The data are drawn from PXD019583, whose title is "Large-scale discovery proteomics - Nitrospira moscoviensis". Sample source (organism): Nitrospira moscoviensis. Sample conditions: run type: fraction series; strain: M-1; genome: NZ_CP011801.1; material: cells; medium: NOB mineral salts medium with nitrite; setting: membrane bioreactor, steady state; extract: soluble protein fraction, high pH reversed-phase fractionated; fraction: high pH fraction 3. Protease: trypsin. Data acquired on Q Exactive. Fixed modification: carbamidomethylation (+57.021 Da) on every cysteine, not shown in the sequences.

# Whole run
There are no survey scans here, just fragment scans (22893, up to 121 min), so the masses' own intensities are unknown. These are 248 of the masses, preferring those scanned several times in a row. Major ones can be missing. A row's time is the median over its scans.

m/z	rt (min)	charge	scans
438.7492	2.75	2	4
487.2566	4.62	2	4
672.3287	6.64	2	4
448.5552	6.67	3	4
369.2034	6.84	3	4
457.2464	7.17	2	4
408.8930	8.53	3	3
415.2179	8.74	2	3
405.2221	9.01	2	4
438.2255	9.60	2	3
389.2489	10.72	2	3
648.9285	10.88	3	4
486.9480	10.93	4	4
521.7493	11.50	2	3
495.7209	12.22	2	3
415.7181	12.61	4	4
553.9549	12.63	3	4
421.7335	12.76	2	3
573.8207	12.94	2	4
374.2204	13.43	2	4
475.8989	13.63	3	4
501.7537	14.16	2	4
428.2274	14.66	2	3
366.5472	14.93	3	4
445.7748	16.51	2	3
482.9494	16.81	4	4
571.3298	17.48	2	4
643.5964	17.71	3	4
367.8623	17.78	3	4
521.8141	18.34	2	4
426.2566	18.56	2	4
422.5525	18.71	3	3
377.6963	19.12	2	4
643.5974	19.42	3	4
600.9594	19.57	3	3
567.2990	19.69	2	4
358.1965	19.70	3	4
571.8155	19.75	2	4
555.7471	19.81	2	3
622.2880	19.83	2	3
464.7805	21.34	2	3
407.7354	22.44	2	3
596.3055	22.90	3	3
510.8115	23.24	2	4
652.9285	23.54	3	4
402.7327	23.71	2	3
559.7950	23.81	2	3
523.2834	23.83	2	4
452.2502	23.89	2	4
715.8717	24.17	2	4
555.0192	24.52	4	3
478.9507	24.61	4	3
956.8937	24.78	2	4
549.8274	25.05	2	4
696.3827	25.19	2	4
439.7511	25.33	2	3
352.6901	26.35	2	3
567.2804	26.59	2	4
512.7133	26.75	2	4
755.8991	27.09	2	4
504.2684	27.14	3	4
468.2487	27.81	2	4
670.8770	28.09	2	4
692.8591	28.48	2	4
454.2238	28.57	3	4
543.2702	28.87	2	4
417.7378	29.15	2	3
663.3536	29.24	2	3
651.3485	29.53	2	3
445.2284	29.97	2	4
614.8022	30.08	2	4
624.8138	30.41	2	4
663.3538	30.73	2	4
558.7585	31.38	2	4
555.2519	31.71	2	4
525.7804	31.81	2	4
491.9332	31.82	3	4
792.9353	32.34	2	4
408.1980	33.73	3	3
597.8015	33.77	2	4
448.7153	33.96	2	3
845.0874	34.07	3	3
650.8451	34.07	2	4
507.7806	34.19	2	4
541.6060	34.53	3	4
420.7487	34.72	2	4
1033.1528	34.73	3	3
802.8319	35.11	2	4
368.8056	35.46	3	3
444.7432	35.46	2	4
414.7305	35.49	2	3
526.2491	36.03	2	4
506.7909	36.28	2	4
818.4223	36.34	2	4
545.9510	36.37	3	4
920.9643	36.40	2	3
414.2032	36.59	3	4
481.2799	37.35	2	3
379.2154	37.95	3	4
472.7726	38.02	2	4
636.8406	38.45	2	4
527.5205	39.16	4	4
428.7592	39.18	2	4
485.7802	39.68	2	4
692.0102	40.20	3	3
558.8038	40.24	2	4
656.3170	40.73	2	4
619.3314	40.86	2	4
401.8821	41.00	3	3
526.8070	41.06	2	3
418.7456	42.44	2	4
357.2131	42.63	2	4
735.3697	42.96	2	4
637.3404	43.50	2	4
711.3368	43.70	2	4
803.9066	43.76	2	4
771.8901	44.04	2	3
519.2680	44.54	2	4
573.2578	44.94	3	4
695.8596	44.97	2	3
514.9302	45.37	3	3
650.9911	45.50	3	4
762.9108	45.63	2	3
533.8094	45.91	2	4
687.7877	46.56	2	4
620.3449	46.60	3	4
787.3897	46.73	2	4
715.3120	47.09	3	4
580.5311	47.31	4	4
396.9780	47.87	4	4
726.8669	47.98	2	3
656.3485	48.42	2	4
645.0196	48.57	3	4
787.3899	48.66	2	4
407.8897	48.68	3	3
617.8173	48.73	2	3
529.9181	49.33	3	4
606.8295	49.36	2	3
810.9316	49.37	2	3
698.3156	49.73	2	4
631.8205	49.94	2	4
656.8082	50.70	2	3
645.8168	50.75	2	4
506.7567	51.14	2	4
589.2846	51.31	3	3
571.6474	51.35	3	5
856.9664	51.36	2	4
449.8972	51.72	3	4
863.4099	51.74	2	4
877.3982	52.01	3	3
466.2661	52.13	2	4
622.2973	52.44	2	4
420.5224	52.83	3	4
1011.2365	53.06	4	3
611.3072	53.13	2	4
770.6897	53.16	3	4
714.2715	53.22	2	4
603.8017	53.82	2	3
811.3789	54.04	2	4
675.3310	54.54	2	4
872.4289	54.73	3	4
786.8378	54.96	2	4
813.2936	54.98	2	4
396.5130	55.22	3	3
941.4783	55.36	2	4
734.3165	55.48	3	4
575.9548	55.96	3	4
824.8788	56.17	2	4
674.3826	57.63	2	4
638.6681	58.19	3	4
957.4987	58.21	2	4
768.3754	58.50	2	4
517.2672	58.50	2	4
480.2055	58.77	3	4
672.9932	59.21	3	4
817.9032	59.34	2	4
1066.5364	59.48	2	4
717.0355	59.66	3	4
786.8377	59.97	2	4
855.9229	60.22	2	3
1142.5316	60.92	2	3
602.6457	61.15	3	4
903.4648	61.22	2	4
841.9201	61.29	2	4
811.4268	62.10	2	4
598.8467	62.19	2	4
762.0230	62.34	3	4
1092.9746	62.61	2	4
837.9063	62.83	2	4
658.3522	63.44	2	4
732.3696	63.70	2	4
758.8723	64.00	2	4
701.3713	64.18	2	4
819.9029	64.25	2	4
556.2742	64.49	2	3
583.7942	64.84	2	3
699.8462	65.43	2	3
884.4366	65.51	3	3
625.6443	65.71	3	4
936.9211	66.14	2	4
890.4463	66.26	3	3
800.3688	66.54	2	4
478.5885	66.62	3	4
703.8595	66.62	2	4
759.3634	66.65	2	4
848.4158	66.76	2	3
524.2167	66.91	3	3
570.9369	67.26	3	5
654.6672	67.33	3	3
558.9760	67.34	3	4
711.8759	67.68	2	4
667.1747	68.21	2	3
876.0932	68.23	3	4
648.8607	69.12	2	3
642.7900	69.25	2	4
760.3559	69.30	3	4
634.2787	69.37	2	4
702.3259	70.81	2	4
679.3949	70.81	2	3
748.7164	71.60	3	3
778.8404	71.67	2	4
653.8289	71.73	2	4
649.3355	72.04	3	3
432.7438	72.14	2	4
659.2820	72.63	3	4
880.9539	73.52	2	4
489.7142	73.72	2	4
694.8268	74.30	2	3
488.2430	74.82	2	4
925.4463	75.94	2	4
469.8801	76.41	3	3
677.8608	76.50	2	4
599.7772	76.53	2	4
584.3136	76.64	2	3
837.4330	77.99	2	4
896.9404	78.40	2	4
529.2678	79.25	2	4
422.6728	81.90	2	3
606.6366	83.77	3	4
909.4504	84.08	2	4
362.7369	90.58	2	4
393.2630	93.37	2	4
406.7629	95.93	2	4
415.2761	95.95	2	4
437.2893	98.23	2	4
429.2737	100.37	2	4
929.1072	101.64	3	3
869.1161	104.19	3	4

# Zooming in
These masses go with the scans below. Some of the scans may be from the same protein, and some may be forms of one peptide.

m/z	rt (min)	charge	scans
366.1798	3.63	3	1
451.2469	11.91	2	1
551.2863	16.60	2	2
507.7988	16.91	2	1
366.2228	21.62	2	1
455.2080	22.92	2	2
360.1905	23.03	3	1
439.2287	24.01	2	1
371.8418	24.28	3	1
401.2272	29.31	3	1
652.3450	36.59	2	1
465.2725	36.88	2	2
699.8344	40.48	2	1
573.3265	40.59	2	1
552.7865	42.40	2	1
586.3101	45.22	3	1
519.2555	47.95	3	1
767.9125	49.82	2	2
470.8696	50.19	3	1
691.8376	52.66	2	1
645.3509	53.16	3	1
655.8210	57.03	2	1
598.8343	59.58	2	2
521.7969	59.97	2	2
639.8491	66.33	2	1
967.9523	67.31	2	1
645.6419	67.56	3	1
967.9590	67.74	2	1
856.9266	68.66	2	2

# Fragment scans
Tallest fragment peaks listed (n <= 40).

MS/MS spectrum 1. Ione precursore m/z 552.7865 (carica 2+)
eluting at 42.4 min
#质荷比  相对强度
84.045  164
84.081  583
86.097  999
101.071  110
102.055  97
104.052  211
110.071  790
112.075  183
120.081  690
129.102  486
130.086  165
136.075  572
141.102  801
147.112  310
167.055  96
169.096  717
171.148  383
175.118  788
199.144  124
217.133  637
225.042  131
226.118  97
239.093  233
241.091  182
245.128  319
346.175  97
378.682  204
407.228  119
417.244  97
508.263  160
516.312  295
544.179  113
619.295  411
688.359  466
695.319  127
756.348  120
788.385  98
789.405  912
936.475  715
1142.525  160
Fragment assignments:
175.118,y1
417.244,y3
516.312,y4
688.359,y6
789.405,y7
936.475,y8
169.096,b2
508.263,y9-H2O²⁺
141.102,a2
217.133,internal PF-CO
245.128,internal PF
346.175,internal PFT
84.045,imm(E-H2O)
86.097,imm(L/I)
102.055,imm(E)
120.081,imm(F)
Best candidate: APFTGDVIER
ID confidence: 0.99
From: Uncharacterized protein (NITMOv2_1626, A0A0K2GAS9)

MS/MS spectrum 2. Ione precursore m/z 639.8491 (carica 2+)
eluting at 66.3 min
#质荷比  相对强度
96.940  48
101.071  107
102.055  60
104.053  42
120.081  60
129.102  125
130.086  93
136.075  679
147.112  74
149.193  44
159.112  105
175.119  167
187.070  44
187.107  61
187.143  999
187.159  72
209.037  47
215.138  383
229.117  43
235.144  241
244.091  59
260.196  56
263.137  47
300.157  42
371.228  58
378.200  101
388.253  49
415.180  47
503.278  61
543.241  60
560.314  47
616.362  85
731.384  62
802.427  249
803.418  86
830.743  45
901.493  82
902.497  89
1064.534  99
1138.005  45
Fragment assignments:
147.112,y1
260.196,y2
388.253,y3
503.278,y4
616.362,y5
731.384,y6
802.427,y7
901.493,y8
215.138,b2
378.200,b3
129.102,y1-H2O
130.086,y1-NH3
371.228,y3-NH3
187.143,a2
187.070,internal AD
229.117,internal DL
235.144,internal YV-CO
244.091,internal DQ
263.137,internal YV
415.180,internal ADLD
101.071,imm(Q)
136.075,imm(Y)
902.497,y8 isotope
Best candidate: TLYVADLDQLK
ID confidence: 0.99
From: SMP-30/Gluconolactonase/LRE-like region domain-containing protein (NITMOv2_0667, A0A0K2G820)

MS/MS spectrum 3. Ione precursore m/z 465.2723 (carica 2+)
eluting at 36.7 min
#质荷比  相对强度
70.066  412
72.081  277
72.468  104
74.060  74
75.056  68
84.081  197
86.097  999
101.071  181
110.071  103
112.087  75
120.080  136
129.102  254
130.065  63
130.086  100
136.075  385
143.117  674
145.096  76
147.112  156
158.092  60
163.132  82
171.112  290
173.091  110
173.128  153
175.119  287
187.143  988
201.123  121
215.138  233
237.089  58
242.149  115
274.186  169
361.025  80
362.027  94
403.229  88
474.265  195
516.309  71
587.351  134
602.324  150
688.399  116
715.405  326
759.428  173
Fragment assignments:
175.119,y1
274.186,y2
403.229,y3
516.309,y4
587.351,y5
688.399,y6
759.428,y7
171.112,b2
242.149,b3
158.092,y1-NH3
143.117,a2
145.096,internal AT-CO
173.091,internal AT
72.081,imm(V)
74.060,imm(T)
86.097,imm(L/I)
112.087,imm(R-NH3)
Best candidate: GIATAIEVR
ID confidence: 0.99
From: Cobyric acid synthase (cobQ, A0A0K2GAR5)

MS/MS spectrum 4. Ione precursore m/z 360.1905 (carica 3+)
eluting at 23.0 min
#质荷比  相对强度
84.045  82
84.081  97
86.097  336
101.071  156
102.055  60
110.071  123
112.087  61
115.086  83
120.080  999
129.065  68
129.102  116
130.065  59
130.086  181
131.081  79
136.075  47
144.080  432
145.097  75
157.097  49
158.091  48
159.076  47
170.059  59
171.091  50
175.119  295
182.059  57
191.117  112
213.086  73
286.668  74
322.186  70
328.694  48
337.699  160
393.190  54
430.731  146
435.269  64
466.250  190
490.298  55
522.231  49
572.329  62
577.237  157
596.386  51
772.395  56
Fragment assignments:
175.119,y1
337.699,y5²⁺
430.731,y7²⁺
466.250,y8²⁺
158.091,y1-NH3
328.694,y5-H2O²⁺
772.395,y6-NH3
191.117,a2
84.045,imm(E-H2O)
86.097,imm(L/I)
102.055,imm(E)
112.087,imm(R-NH3)
120.080,imm(F)
Best candidate: FAADETLRR
ID confidence: 0.95
From: Nucleotidyltransferase (NITMOv2_3727, A0A0K2GGZ5)

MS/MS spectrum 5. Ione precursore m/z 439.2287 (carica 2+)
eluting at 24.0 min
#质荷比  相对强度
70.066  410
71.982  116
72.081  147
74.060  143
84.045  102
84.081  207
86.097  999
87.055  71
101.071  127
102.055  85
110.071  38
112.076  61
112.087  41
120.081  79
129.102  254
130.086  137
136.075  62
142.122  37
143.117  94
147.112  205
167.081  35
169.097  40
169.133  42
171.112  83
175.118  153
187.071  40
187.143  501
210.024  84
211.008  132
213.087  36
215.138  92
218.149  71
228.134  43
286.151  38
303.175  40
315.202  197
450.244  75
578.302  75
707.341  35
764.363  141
Fragment assignments:
175.118,y1
303.175,y2
450.244,y3
578.302,y4
707.341,y5
764.363,y6
171.112,b2
286.151,y2-NH3
143.117,a2
84.045,imm(E-H2O)
86.097,imm(L/I)
101.071,imm(Q)
102.055,imm(E)
112.087,imm(R-NH3)
120.081,imm(F)
Best candidate: LGEQFQR
ID confidence: 0.99
From: Endonuclease MutS2 (mutS, A0A0K2GA17)

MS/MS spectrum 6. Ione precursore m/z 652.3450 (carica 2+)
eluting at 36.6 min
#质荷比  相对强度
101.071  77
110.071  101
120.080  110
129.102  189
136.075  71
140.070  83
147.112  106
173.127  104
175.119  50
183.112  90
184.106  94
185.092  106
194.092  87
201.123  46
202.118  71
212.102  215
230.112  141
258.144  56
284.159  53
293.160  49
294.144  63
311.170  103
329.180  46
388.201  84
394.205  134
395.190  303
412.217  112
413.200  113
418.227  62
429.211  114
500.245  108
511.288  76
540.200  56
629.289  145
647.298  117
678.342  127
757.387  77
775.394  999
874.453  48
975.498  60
Fragment assignments:
147.112,y1
418.227,y4
678.342,y6
775.394,y7
388.201,y7²⁺
230.112,b2
329.180,b3
129.102,y1-H2O
258.144,y2-H2O
757.387,y7-H2O
212.102,b2-H2O
311.170,b3-H2O
412.217,b4-H2O
413.200,b4-NH3
511.288,b5-H2O
101.071,a1
202.118,a2
173.127,internal TV-CO
183.112,internal TV-H2O
201.123,internal TV
429.211,internal PPYA
500.245,internal PPYAA
629.289,internal PPYAAE
136.075,imm(Y)
Best candidate: QTVTVPPYAAEK
ID confidence: 0.99
From: Lipoprotein (NITMOv2_0841, A0A0K2G8H7)

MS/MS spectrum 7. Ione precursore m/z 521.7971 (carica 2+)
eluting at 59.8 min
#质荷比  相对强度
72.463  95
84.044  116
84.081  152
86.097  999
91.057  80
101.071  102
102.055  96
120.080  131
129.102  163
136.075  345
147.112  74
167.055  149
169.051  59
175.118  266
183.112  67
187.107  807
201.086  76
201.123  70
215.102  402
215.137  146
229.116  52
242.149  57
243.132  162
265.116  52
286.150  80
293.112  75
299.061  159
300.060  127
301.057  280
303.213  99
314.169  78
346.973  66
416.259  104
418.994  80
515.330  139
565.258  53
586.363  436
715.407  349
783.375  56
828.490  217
Fragment assignments:
175.118,y1
416.259,y3
515.330,y4
586.363,y5
715.407,y6
828.490,y7
215.102,b2
286.150,y2-NH3
187.107,a2
201.086,internal EA
215.137,internal LE-CO
242.149,internal IQ
243.132,internal LE
314.169,internal LEA
84.044,imm(E-H2O)
86.097,imm(L/I)
101.071,imm(Q)
102.055,imm(E)
Best candidate: DVLEAVIQR
ID confidence: 0.99
From: HD-GYP domain-containing protein (NITMOv2_1853, A0A0K2GBE7)

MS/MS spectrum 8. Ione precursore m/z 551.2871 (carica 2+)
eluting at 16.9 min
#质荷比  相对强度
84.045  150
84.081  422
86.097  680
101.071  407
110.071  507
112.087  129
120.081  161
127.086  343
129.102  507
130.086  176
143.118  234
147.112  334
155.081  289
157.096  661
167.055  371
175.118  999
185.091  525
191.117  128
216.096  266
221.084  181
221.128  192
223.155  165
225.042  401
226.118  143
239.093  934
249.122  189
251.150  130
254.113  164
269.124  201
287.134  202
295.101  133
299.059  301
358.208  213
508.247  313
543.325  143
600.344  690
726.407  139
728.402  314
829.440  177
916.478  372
Fragment assignments:
175.118,y1
543.325,y5
600.344,y6
728.402,y7
916.478,y9
185.091,b2
254.113,b3-H2O
157.096,a2
269.124,internal TQG-H2O
287.134,internal TQG
84.045,imm(Q-NH3)
86.097,imm(L/I)
101.071,imm(Q)
112.087,imm(R-NH3)
Best candidate: SPSTQGPTGIR with an M+1 precursor
ID confidence: 0.99
From: Endonuclease MutS2 (mutS, A0A0K2GA17)

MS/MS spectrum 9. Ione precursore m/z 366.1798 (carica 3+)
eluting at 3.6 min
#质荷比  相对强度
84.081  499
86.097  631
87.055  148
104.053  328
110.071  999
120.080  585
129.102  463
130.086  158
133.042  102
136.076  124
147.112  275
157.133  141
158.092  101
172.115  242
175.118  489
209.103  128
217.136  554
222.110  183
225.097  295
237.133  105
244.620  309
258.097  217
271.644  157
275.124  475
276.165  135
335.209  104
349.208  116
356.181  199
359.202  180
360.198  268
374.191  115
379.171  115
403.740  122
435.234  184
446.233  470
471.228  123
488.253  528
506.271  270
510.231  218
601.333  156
Fragment assignments:
175.118,y1
276.165,y2
510.231,y4
275.124,b2
374.191,b3
244.620,b4²⁺
158.092,y1-NH3
359.202,y3-CH4SO
446.233,y4-CH4SO
471.228,y8-H2O²⁺
356.181,b3-H2O
87.055,imm(N)
104.053,imm(M)
110.071,imm(H)
Best candidate: HHVNVSM[Oxidation]TR
ID confidence: 0.99
From: Branched-chain-amino-acid aminotransferase (ilvE, A0A0K2GA12)

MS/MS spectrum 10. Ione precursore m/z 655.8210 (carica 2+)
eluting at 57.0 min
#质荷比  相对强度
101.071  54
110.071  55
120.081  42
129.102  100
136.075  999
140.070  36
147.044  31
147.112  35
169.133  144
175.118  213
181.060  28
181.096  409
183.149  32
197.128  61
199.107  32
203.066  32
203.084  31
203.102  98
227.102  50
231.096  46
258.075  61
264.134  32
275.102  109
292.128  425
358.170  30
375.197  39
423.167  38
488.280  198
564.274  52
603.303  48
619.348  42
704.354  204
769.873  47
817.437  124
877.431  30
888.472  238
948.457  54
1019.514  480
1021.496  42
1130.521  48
Fragment assignments:
175.118,y1
375.197,y3
488.280,y4
603.303,y5
704.354,y6
817.437,y7
888.472,y8
1019.514,y9
292.128,b2
423.167,b3
358.170,y3-NH3
275.102,b2-NH3
264.134,a2
203.084,internal MA
101.071,imm(Q)
136.075,imm(Y)
Best candidate: YQMAITDIAER
ID confidence: 0.99
From: 2-oxoisovalerate dehydrogenase, alpha subunit (TPP-binding module) (bkdAA, A0A0K2G7D8)

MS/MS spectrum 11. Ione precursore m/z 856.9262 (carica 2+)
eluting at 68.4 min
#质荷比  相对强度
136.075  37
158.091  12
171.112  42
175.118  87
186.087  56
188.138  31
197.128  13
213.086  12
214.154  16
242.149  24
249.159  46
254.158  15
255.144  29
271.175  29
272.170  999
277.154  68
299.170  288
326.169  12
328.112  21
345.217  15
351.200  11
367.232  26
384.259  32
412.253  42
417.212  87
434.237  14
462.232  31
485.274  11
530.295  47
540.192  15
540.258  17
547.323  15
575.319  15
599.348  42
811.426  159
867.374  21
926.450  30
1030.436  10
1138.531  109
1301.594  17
Fragment assignments:
175.118,y1
272.170,y2
599.348,y5
811.426,y7
926.450,y8
1138.531,y10
1301.594,y11
171.112,b2
299.170,b3
412.253,b4
575.319,b5
158.091,y1-NH3
254.158,y2-H2O
255.144,y2-NH3
271.175,a3
384.259,a4
547.323,a5
186.087,internal GQ
213.086,internal PD
214.154,internal QL-CO
242.149,internal QL
249.159,internal LY-CO
277.154,internal LY
326.169,internal PDI
328.112,internal PDD
462.232,internal GQLY
540.192,internal PDDPD
136.075,imm(Y)
Best candidate: LGQLYPDDPDIVDPR
ID confidence: 0.99
From: Uncharacterized protein (NITMOv2_4343, A0A0K2GIM3)

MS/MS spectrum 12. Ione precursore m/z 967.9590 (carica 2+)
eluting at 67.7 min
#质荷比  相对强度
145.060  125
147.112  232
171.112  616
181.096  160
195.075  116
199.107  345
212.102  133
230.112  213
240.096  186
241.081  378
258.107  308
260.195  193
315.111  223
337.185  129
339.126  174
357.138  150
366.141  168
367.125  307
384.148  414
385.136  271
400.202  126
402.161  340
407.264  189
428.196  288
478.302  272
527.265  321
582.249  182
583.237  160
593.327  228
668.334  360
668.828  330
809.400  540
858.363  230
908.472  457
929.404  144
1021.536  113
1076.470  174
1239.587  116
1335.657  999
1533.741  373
Fragment assignments:
147.112,y1
260.195,y2
407.264,y3
478.302,y4
593.327,y5
809.400,y7
908.472,y8
1335.657,y12
668.334,y12²⁺
1533.741,y14
258.107,b2
402.161,b4
240.096,b2-H2O
241.081,b2-NH3
384.148,b4-H2O
385.136,b4-NH3
582.249,b6-H2O
583.237,b6-NH3
230.112,a2
145.060,internal GS
171.112,internal PT-CO
181.096,internal PT-H2O
199.107,internal PT
315.111,internal PGC
428.196,internal PGCI
527.265,internal PGCIV
Best candidate: QEGSPTPGCIVSEDAFIK
ID confidence: 0.99
From: HEAT repeat domain-containing protein (NITMOv2_4500, A0A0K2GJ22)

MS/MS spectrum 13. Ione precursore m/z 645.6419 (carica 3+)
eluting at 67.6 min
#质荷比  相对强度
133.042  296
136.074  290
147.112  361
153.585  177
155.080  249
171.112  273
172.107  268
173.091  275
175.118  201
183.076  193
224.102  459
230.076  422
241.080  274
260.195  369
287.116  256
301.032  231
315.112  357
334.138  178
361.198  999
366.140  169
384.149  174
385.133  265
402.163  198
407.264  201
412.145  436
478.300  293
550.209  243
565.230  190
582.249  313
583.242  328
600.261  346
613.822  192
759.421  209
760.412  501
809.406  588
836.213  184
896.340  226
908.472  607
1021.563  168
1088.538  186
The same neutral mass as scan 12, in a different charge state and at about the same time. Recurring here: that scan's b4, y1, y2, y3, y4, y7 and y8.
Fragment assignments:
147.112,y1
260.195,y2
407.264,y3
478.300,y4
809.406,y7
908.472,y8
1021.563,y9
402.163,b4
600.261,b6
241.080,b2-NH3
384.149,b4-H2O
385.133,b4-NH3
582.249,b6-H2O
583.242,b6-NH3
896.340,b9-H2O
315.112,internal PGC
334.138,internal DAF
133.042,imm(C(cam))
Best candidate: QEGSPTPGCIVSEDAFIK
ID confidence: 0.99
From: HEAT repeat domain-containing protein (NITMOv2_4500, A0A0K2GJ22)

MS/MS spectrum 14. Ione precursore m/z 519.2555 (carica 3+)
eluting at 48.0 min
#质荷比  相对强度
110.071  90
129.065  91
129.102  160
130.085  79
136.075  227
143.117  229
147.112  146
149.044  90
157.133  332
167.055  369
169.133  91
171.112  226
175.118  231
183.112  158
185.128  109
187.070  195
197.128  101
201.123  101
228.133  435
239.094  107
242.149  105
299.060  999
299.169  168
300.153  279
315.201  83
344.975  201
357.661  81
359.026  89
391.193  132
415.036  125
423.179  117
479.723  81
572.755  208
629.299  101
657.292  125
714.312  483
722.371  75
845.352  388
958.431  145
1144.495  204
Fragment assignments:
175.118,y1
391.193,y3
657.292,y5
714.312,y6
357.661,y6²⁺
845.352,y7
423.179,y7²⁺
958.431,y8
479.723,y8²⁺
1144.495,y10
572.755,y10²⁺
629.299,y11²⁺
129.065,b2
228.133,b3
299.169,b4
242.149,internal AVA
300.153,internal IGE
110.071,imm(H)
Best candidate: GAVAIGELMGHESER
ID confidence: 0.99
From: 2-dehydropantoate 2-reductase (NITMOv2_2466, A0A0K2GDD7)

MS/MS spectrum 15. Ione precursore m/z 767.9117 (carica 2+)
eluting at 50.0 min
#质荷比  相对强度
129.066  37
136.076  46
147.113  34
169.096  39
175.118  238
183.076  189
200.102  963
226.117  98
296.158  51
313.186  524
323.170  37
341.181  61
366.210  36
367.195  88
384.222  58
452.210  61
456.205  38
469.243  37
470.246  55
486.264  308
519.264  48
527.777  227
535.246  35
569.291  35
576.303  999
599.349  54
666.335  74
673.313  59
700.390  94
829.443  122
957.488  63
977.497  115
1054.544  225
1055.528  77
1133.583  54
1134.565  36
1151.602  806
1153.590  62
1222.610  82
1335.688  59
Fragment assignments:
175.118,y1
486.264,y4
599.349,y5
700.390,y6
829.443,y7
957.488,y8
1054.544,y9
527.777,y9²⁺
1151.602,y10
576.303,y10²⁺
200.102,b2
313.186,b3
384.222,b4
469.243,y4-NH3
470.246,y8-H2O²⁺
519.264,y9-NH3²⁺
1133.583,y10-H2O
1134.565,y10-NH3
183.076,b2-NH3
296.158,b3-NH3
366.210,b4-H2O
367.195,b4-NH3
169.096,internal AP
226.117,internal PQ
323.170,internal PPQ
452.210,internal PPQE
456.205,internal PQET
569.291,internal PQETI
Best candidate: AQLAPPQETIPVDR
ID confidence: 0.99
From: Endonuclease MutS2 (mutS, A0A0K2GA17)

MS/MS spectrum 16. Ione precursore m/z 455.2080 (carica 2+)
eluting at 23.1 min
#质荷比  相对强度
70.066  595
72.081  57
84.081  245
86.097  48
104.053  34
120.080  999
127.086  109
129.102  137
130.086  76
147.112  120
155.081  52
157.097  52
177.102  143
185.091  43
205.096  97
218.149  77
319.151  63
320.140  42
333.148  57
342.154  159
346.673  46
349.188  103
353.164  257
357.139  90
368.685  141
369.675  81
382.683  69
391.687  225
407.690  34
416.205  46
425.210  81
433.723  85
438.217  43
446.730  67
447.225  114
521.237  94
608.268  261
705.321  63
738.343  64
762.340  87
Fragment assignments:
147.112,y1
218.149,y2
349.188,y3
521.237,y5
608.268,y6
705.321,y7
353.164,y7²⁺
762.340,y8
205.096,b2
129.102,y1-H2O
130.086,y1-NH3
177.102,a2
127.086,internal GP-CO
155.081,internal GP
157.097,internal PS-CO
185.091,internal PS
357.139,internal PSGD
70.066,imm(P)
84.081,imm(K-NH3)
104.053,imm(M)
120.080,imm(F)
Best candidate: FGPSGDMAK
ID confidence: 0.99
From: HEAT repeat domain-containing protein (NITMOv2_4500, A0A0K2GJ22)

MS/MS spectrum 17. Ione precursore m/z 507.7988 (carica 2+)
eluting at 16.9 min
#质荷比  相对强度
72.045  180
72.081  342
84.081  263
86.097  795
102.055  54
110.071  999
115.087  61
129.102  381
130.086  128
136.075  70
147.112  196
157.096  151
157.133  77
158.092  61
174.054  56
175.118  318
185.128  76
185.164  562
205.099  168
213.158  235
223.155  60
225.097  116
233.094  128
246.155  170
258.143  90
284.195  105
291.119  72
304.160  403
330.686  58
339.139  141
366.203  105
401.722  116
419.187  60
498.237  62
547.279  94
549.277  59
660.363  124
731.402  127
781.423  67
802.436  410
Fragment assignments:
175.118,y1
304.160,y2
419.187,y3
547.279,y4
660.363,y5
330.686,y5²⁺
731.402,y6
366.203,y6²⁺
802.436,y7
401.722,y7²⁺
213.158,b2
284.195,b3
158.092,y1-NH3
185.164,a2
157.133,internal IA-CO
185.128,internal IA
72.081,imm(V)
84.081,imm(K-NH3)
86.097,imm(L/I)
102.055,imm(E)
Best candidate: VIAALKDER
ID confidence: 0.99
From: HEAT repeat domain-containing protein (NITMOv2_4500, A0A0K2GJ22)

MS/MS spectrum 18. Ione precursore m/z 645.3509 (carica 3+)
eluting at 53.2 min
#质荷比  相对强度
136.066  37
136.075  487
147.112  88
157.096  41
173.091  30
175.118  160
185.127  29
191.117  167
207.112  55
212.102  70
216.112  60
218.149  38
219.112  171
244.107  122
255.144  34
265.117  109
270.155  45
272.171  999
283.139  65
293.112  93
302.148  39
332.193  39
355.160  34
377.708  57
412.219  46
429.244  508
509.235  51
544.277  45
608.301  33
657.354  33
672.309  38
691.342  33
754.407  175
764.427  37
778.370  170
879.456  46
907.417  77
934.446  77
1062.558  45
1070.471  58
Fragment assignments: none
Best candidate: no peptide assigned
A peptide near this m/z would explain some peaks: FAYESFDPNAK [z=2] - y1 147.112, y2 218.149, b2 219.112, y3 332.193, y4 429.244, y6 691.342, y7 778.370, y8 907.417

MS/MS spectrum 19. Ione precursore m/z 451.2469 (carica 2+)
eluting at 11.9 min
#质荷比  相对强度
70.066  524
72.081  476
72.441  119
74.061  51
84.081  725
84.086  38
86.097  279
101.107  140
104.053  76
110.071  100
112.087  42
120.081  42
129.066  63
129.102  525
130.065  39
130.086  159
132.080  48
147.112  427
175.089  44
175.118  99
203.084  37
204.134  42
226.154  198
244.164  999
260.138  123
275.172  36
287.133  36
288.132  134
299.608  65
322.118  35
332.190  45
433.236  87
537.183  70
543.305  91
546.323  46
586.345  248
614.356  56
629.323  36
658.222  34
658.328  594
Fragment assignments:
147.112,y1
244.164,y2
614.356,y5
288.132,b2
543.305,b4
658.328,b5
129.102,y1-H2O
130.086,y1-NH3
226.154,y2-H2O
74.061,a1
260.138,a2
70.066,imm(P)
72.081,imm(V)
84.081,imm(K-NH3)
101.107,imm(K)
112.087,imm(R-NH3)
Best candidate: TWVRDPK
ID confidence: 0.95
From: HEAT repeat domain-containing protein (NITMOv2_4500, A0A0K2GJ22)
Likely co-fragmented peptide: M[Oxidation]HDHVAVITGGAK [z=3] - y3 275.172, y4 332.190, y5 433.236, b4 537.183, y6 546.323

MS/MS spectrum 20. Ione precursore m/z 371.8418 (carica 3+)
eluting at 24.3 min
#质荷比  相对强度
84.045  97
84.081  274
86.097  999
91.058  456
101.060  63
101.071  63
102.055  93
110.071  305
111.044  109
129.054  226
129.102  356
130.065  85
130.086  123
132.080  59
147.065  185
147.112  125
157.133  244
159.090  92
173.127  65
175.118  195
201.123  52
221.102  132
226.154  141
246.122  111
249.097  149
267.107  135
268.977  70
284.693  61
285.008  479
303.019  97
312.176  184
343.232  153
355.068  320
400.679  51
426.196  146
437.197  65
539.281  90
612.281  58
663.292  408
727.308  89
Fragment assignments:
175.118,y1
437.197,y3
663.292,y5
400.679,y6²⁺
157.133,a2
84.045,imm(E-H2O)
86.097,imm(L/I)
102.055,imm(E)
110.071,imm(H)
Best candidate: ALEHPEMMR
ID confidence: 0.98
From: 2-dehydropantoate 2-reductase (NITMOv2_2466, A0A0K2GDD7)

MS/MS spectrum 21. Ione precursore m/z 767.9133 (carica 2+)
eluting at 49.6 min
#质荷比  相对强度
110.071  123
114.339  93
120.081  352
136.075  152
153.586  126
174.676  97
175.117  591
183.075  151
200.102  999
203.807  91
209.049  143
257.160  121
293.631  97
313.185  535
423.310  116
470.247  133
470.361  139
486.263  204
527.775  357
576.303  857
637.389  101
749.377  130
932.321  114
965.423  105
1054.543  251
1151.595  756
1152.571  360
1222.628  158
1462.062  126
The same precursor as scan 15 and at about the same time. Shared peaks include that scan's b2, b3, y1, y4, y9, y9²⁺, y10 and y10²⁺.
Fragment assignments:
175.117,y1
486.263,y4
1054.543,y9
527.775,y9²⁺
1151.595,y10
576.303,y10²⁺
1222.628,y11
200.102,b2
313.185,b3
470.247,y8-H2O²⁺
183.075,b2-NH3
Best candidate: AQLAPPQETIPVDR
ID confidence: 0.90
From: Endonuclease MutS2 (mutS, A0A0K2GA17)

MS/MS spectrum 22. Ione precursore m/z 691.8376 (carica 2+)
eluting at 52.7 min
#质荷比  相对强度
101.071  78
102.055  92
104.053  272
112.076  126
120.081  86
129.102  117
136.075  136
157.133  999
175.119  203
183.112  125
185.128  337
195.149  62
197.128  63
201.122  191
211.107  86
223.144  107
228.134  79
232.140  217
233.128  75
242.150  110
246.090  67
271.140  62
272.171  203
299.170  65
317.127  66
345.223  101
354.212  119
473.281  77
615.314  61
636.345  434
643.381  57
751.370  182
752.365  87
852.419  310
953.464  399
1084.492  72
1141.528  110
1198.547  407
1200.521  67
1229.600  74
Fragment assignments:
175.119,y1
232.140,y2
345.223,y3
473.281,y4
636.345,y5
751.370,y6
852.419,y7
953.464,y8
1141.528,y10
1198.547,y11
185.128,b2
242.150,b3
299.170,b4
157.133,a2
228.134,internal LGG
246.090,internal GGM
101.071,imm(Q)
104.053,imm(M)
136.075,imm(Y)
Best candidate: ALGGMTTDYQIGR
ID confidence: 0.99
From: HEAT repeat domain-containing protein (NITMOv2_4500, A0A0K2GJ22)

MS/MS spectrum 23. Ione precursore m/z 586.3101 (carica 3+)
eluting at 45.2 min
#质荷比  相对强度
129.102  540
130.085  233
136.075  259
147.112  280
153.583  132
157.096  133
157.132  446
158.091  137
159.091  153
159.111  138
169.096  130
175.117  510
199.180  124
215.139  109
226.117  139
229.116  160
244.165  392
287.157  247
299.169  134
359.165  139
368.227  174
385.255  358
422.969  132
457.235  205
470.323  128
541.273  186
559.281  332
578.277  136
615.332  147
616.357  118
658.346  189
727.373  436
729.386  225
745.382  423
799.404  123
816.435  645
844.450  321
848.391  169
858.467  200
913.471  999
Fragment assignments:
175.117,y1
385.255,y3
729.386,y6
913.471,y8
457.235,y8²⁺
359.165,b3
559.281,b5
658.346,b6
745.382,b7
844.450,b8
158.091,y1-NH3
368.227,y3-NH3
299.169,y5-H2O²⁺
799.404,y7-NH3
541.273,b5-H2O
727.373,b7-H2O
229.116,internal DI
Best candidate: RSDISVSVPSNTEPLR
ID confidence: 0.99
From: Lipoprotein (NITMOv2_0841, A0A0K2G8H7)

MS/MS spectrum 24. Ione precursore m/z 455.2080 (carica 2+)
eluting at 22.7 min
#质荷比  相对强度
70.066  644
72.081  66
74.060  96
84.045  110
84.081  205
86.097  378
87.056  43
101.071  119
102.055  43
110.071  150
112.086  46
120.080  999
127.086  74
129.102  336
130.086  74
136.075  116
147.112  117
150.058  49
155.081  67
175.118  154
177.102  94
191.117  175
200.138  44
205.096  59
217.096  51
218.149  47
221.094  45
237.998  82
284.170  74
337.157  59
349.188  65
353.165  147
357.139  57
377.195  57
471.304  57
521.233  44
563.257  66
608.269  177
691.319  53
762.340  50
Same precursor as scan 16 and at about the same time. Shared peaks include that scan's b2, y1, y2, y3, y5, y6, y7²⁺ and y8.
Fragment assignments:
147.112,y1
218.149,y2
349.188,y3
521.233,y5
608.269,y6
353.165,y7²⁺
762.340,y8
205.096,b2
129.102,y1-H2O
130.086,y1-NH3
200.138,y2-H2O
177.102,a2
127.086,internal GP-CO
155.081,internal GP
357.139,internal PSGD
70.066,imm(P)
84.081,imm(K-NH3)
120.080,imm(F)
Best candidate: FGPSGDMAK
ID confidence: 0.99
From: HEAT repeat domain-containing protein (NITMOv2_4500, A0A0K2GJ22)

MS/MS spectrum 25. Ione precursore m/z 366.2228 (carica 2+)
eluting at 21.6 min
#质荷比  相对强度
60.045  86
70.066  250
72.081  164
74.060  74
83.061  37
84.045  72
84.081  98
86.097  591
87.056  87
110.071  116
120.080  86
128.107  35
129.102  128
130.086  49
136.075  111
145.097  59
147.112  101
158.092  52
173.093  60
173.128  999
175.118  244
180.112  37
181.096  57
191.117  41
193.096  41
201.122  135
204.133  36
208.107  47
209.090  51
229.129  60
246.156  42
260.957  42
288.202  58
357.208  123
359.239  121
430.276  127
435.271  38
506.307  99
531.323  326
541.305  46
Fragment assignments:
175.118,y1
246.156,y2
359.239,y3
430.276,y4
531.323,y5
201.122,b2
158.092,y1-NH3
229.129,y2-NH3
60.045,a1
173.128,a2
145.097,internal TA-CO
173.093,internal TA
74.060,imm(T)
86.097,imm(L/I)
Best candidate: SLTALAR
ID confidence: 0.99
From: DNA polymerase III subunit gamma/tau (dnaX, A0A0K2G706)

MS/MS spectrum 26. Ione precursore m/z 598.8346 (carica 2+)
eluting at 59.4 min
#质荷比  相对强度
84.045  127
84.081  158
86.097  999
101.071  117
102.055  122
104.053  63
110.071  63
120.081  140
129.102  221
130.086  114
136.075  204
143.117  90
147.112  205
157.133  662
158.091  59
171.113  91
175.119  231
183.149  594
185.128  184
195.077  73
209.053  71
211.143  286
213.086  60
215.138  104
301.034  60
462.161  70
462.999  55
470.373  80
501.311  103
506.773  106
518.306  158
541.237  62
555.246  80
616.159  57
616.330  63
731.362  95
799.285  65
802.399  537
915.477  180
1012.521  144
Fragment assignments:
175.119,y1
501.311,y5
616.330,y6
731.362,y7
802.399,y8
915.477,y9
1012.521,y10
506.773,y10²⁺
185.128,b2
158.091,y1-NH3
157.133,a2
183.149,internal LP-CO
211.143,internal LP
86.097,imm(L/I)
Best candidate: ALPLADDLAAAR
ID confidence: 0.99
From: Endonuclease MutS2 (mutS, A0A0K2GA17)

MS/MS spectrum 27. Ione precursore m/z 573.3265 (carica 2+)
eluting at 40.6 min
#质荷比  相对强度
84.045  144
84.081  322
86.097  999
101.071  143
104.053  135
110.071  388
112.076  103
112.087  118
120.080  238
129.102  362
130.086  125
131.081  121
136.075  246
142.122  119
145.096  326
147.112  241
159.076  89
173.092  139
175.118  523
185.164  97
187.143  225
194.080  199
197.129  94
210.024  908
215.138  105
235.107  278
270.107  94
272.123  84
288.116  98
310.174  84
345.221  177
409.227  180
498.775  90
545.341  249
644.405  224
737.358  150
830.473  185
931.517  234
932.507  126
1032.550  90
Fragment assignments:
175.118,y1
545.341,y5
644.405,y6
830.473,y8
931.517,y9
215.138,b2
197.129,b2-H2O
187.143,a2
270.107,internal TGE-H2O
288.116,internal TGE
84.045,imm(E-H2O)
86.097,imm(L/I)
112.087,imm(R-NH3)
Best candidate: LTTGEVGTVIR
ID confidence: 0.99
From: HD-GYP domain-containing protein (NITMOv2_1853, A0A0K2GBE7)

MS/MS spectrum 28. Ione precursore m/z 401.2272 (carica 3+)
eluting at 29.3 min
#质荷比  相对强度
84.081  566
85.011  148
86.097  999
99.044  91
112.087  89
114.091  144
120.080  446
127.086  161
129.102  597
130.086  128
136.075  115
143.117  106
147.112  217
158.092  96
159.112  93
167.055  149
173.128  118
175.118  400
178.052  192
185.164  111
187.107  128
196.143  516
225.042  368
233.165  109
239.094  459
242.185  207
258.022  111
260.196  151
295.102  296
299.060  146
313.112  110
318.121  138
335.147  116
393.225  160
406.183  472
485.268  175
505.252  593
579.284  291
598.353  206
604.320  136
Fragment assignments:
175.118,y1
335.147,y2
406.183,y3
505.252,y4
604.320,y5
485.268,b5
598.353,b6
158.092,y1-NH3
318.121,y2-NH3
84.081,imm(K-NH3)
86.097,imm(L/I)
112.087,imm(R-NH3)
Best candidate: KAVDALVVACR
ID confidence: 0.99
From: HEAT repeat domain-containing protein (NITMOv2_4500, A0A0K2GJ22)

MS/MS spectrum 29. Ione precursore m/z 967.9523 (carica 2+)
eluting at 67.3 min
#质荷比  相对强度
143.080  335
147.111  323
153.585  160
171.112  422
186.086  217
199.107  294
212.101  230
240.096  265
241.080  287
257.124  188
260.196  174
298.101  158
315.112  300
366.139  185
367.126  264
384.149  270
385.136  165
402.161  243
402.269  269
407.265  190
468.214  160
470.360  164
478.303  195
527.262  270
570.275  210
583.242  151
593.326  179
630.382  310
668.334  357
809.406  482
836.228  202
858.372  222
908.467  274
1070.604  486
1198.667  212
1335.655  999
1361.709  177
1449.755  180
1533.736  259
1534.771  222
Same precursor as scan 12 and at about the same time. Shared peaks include that scan's y3, y4, y5, y7, y8, y12, y12²⁺ and y14.
Fragment assignments:
147.111,y1
260.196,y2
407.265,y3
478.303,y4
593.326,y5
809.406,y7
908.467,y8
1335.655,y12
668.334,y12²⁺
1533.736,y14
402.161,b4
240.096,b2-H2O
241.080,b2-NH3
298.101,b3-NH3
384.149,b4-H2O
385.136,b4-NH3
583.242,b6-NH3
171.112,internal PT-CO
199.107,internal PT
315.112,internal PGC
527.262,internal PGCIV
Best candidate: QEGSPTPGCIVSEDAFIK
ID confidence: 0.90
From: HEAT repeat domain-containing protein (NITMOv2_4500, A0A0K2GJ22)

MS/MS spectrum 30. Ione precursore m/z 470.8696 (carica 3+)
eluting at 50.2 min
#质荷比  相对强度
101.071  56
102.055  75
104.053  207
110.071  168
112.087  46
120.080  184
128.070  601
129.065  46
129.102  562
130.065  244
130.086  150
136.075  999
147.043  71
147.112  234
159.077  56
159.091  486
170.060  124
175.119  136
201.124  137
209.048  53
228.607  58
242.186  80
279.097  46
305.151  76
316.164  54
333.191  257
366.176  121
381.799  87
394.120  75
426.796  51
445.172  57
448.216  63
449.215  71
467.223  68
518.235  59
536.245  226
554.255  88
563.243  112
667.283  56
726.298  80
Fragment assignments:
147.112,y1
333.191,y2
448.216,y3
563.243,y4
366.176,b3
467.223,b4
554.255,b5
129.102,y1-H2O
130.086,y1-NH3
316.164,y2-NH3
449.215,b4-H2O
536.245,b5-H2O
667.283,b6-H2O
201.124,a2
279.097,internal YD
394.120,internal YDD
104.053,imm(M)
110.071,imm(H)
136.075,imm(Y)
159.091,imm(W)
Best candidate: DIHTSMYDDWK
ID confidence: 0.99
From: 2-dehydropantoate 2-reductase (NITMOv2_2466, A0A0K2GDD7)

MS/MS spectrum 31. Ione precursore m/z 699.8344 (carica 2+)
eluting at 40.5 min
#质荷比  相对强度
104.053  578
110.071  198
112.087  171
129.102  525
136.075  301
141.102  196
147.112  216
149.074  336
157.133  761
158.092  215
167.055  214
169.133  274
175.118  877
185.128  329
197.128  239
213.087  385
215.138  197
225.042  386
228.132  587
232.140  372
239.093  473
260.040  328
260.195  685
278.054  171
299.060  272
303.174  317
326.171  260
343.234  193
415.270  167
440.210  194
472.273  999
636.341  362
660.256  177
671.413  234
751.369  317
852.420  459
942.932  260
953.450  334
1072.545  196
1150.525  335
Relative to scan 22, this peptide measures about 15.99 Da heavier. Recurring here: scan 22's b2, y1, y2, y5, y6, y7 and y8.
Fragment assignments:
175.118,y1
232.140,y2
636.341,y5
751.369,y6
852.420,y7
953.450,y8
185.128,b2
158.092,y1-NH3
157.133,a2
228.132,internal LGG
104.053,imm(M)
112.087,imm(R-NH3)
136.075,imm(Y)
Best candidate: ALGGM[Oxidation]TTDYQIGR
ID confidence: 0.99
From: HEAT repeat domain-containing protein (NITMOv2_4500, A0A0K2GJ22)

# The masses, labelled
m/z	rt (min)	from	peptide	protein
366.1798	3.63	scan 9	HHVNVSM[Oxidation]TR	ilvE
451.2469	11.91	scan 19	TWVRDPK	HEAT repeat domain-containing protein (A0A0K2GJ22)
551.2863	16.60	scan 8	SPSTQGPTGIR with an M+1 precursor	mutS
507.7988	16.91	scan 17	VIAALKDER	HEAT repeat domain-containing protein (A0A0K2GJ22)
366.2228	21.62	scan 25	SLTALAR	dnaX
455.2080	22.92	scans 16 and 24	FGPSGDMAK	HEAT repeat domain-containing protein (A0A0K2GJ22)
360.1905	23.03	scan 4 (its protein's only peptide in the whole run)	FAADETLRR	Nucleotidyltransferase (A0A0K2GGZ5) (rests on one peptide)
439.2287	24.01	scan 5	LGEQFQR	mutS
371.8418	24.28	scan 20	ALEHPEMMR	2-dehydropantoate 2-reductase (A0A0K2GDD7)
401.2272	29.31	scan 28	KAVDALVVACR	HEAT repeat domain-containing protein (A0A0K2GJ22)
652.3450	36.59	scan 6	QTVTVPPYAAEK	Lipoprotein (A0A0K2G8H7)
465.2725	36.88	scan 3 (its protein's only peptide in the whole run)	GIATAIEVR	cobQ (rests on one peptide)
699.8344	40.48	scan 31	ALGGM[Oxidation]TTDYQIGR	HEAT repeat domain-containing protein (A0A0K2GJ22)
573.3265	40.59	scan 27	LTTGEVGTVIR	HD-GYP domain-containing protein (A0A0K2GBE7)
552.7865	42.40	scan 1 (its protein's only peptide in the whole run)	APFTGDVIER	Uncharacterized protein (A0A0K2GAS9) (rests on one peptide)
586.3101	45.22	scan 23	RSDISVSVPSNTEPLR	Lipoprotein (A0A0K2G8H7)
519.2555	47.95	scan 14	GAVAIGELMGHESER	2-dehydropantoate 2-reductase (A0A0K2GDD7)
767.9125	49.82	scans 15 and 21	AQLAPPQETIPVDR	mutS
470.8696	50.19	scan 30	DIHTSMYDDWK	2-dehydropantoate 2-reductase (A0A0K2GDD7)
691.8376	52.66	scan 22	ALGGMTTDYQIGR	HEAT repeat domain-containing protein (A0A0K2GJ22)
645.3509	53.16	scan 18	no label	-
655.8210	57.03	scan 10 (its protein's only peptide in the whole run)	YQMAITDIAER	bkdAA (rests on one peptide)
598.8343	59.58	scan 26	ALPLADDLAAAR	mutS
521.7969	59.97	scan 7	DVLEAVIQR	HD-GYP domain-containing protein (A0A0K2GBE7)
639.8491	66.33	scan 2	TLYVADLDQLK	SMP-30/Gluconolactonase/LRE-like region domain-containing protein (A0A0K2G820)
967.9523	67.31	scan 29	QEGSPTPGCIVSEDAFIK	HEAT repeat domain-containing protein (A0A0K2GJ22)
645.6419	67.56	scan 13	QEGSPTPGCIVSEDAFIK	HEAT repeat domain-containing protein (A0A0K2GJ22)
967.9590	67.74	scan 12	QEGSPTPGCIVSEDAFIK	HEAT repeat domain-containing protein (A0A0K2GJ22)
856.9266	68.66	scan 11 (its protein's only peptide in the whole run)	LGQLYPDDPDIVDPR	Uncharacterized protein (A0A0K2GIM3) (rests on one peptide)

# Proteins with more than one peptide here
- Scans 5, 8, 15, 21 and 26: 4 peptides of Endonuclease MutS2 (mutS, A0A0K2GA17). These scans cover residues 43-54, 598-604, 641-654 and 710-720 of its 809 residues.
- Scans 6 and 23: 2 peptides of Lipoprotein (NITMOv2_0841, A0A0K2G8H7). These scans cover residues 76-91 and 93-104 of its 244 residues.
- Scans 7 and 27: 2 peptides of HD-GYP domain-containing protein (NITMOv2_1853, A0A0K2GBE7). These scans cover residues 232-242 and 541-549 of its 693 residues.
- Scans 12, 13, 16, 17, 19, 22, 24, 28, 29 and 31: 6 peptides of HEAT repeat domain-containing protein (NITMOv2_4500, A0A0K2GJ22). These scans cover residues 100-108, 126-136, 210-229, 305-322 and 444-452 of its 454 residues.
- Scans 14, 20 and 30: 3 peptides of 2-dehydropantoate 2-reductase (NITMOv2_2466, A0A0K2GDD7). These scans cover residues 143-157, 206-214 and 251-261 of its 450 residues.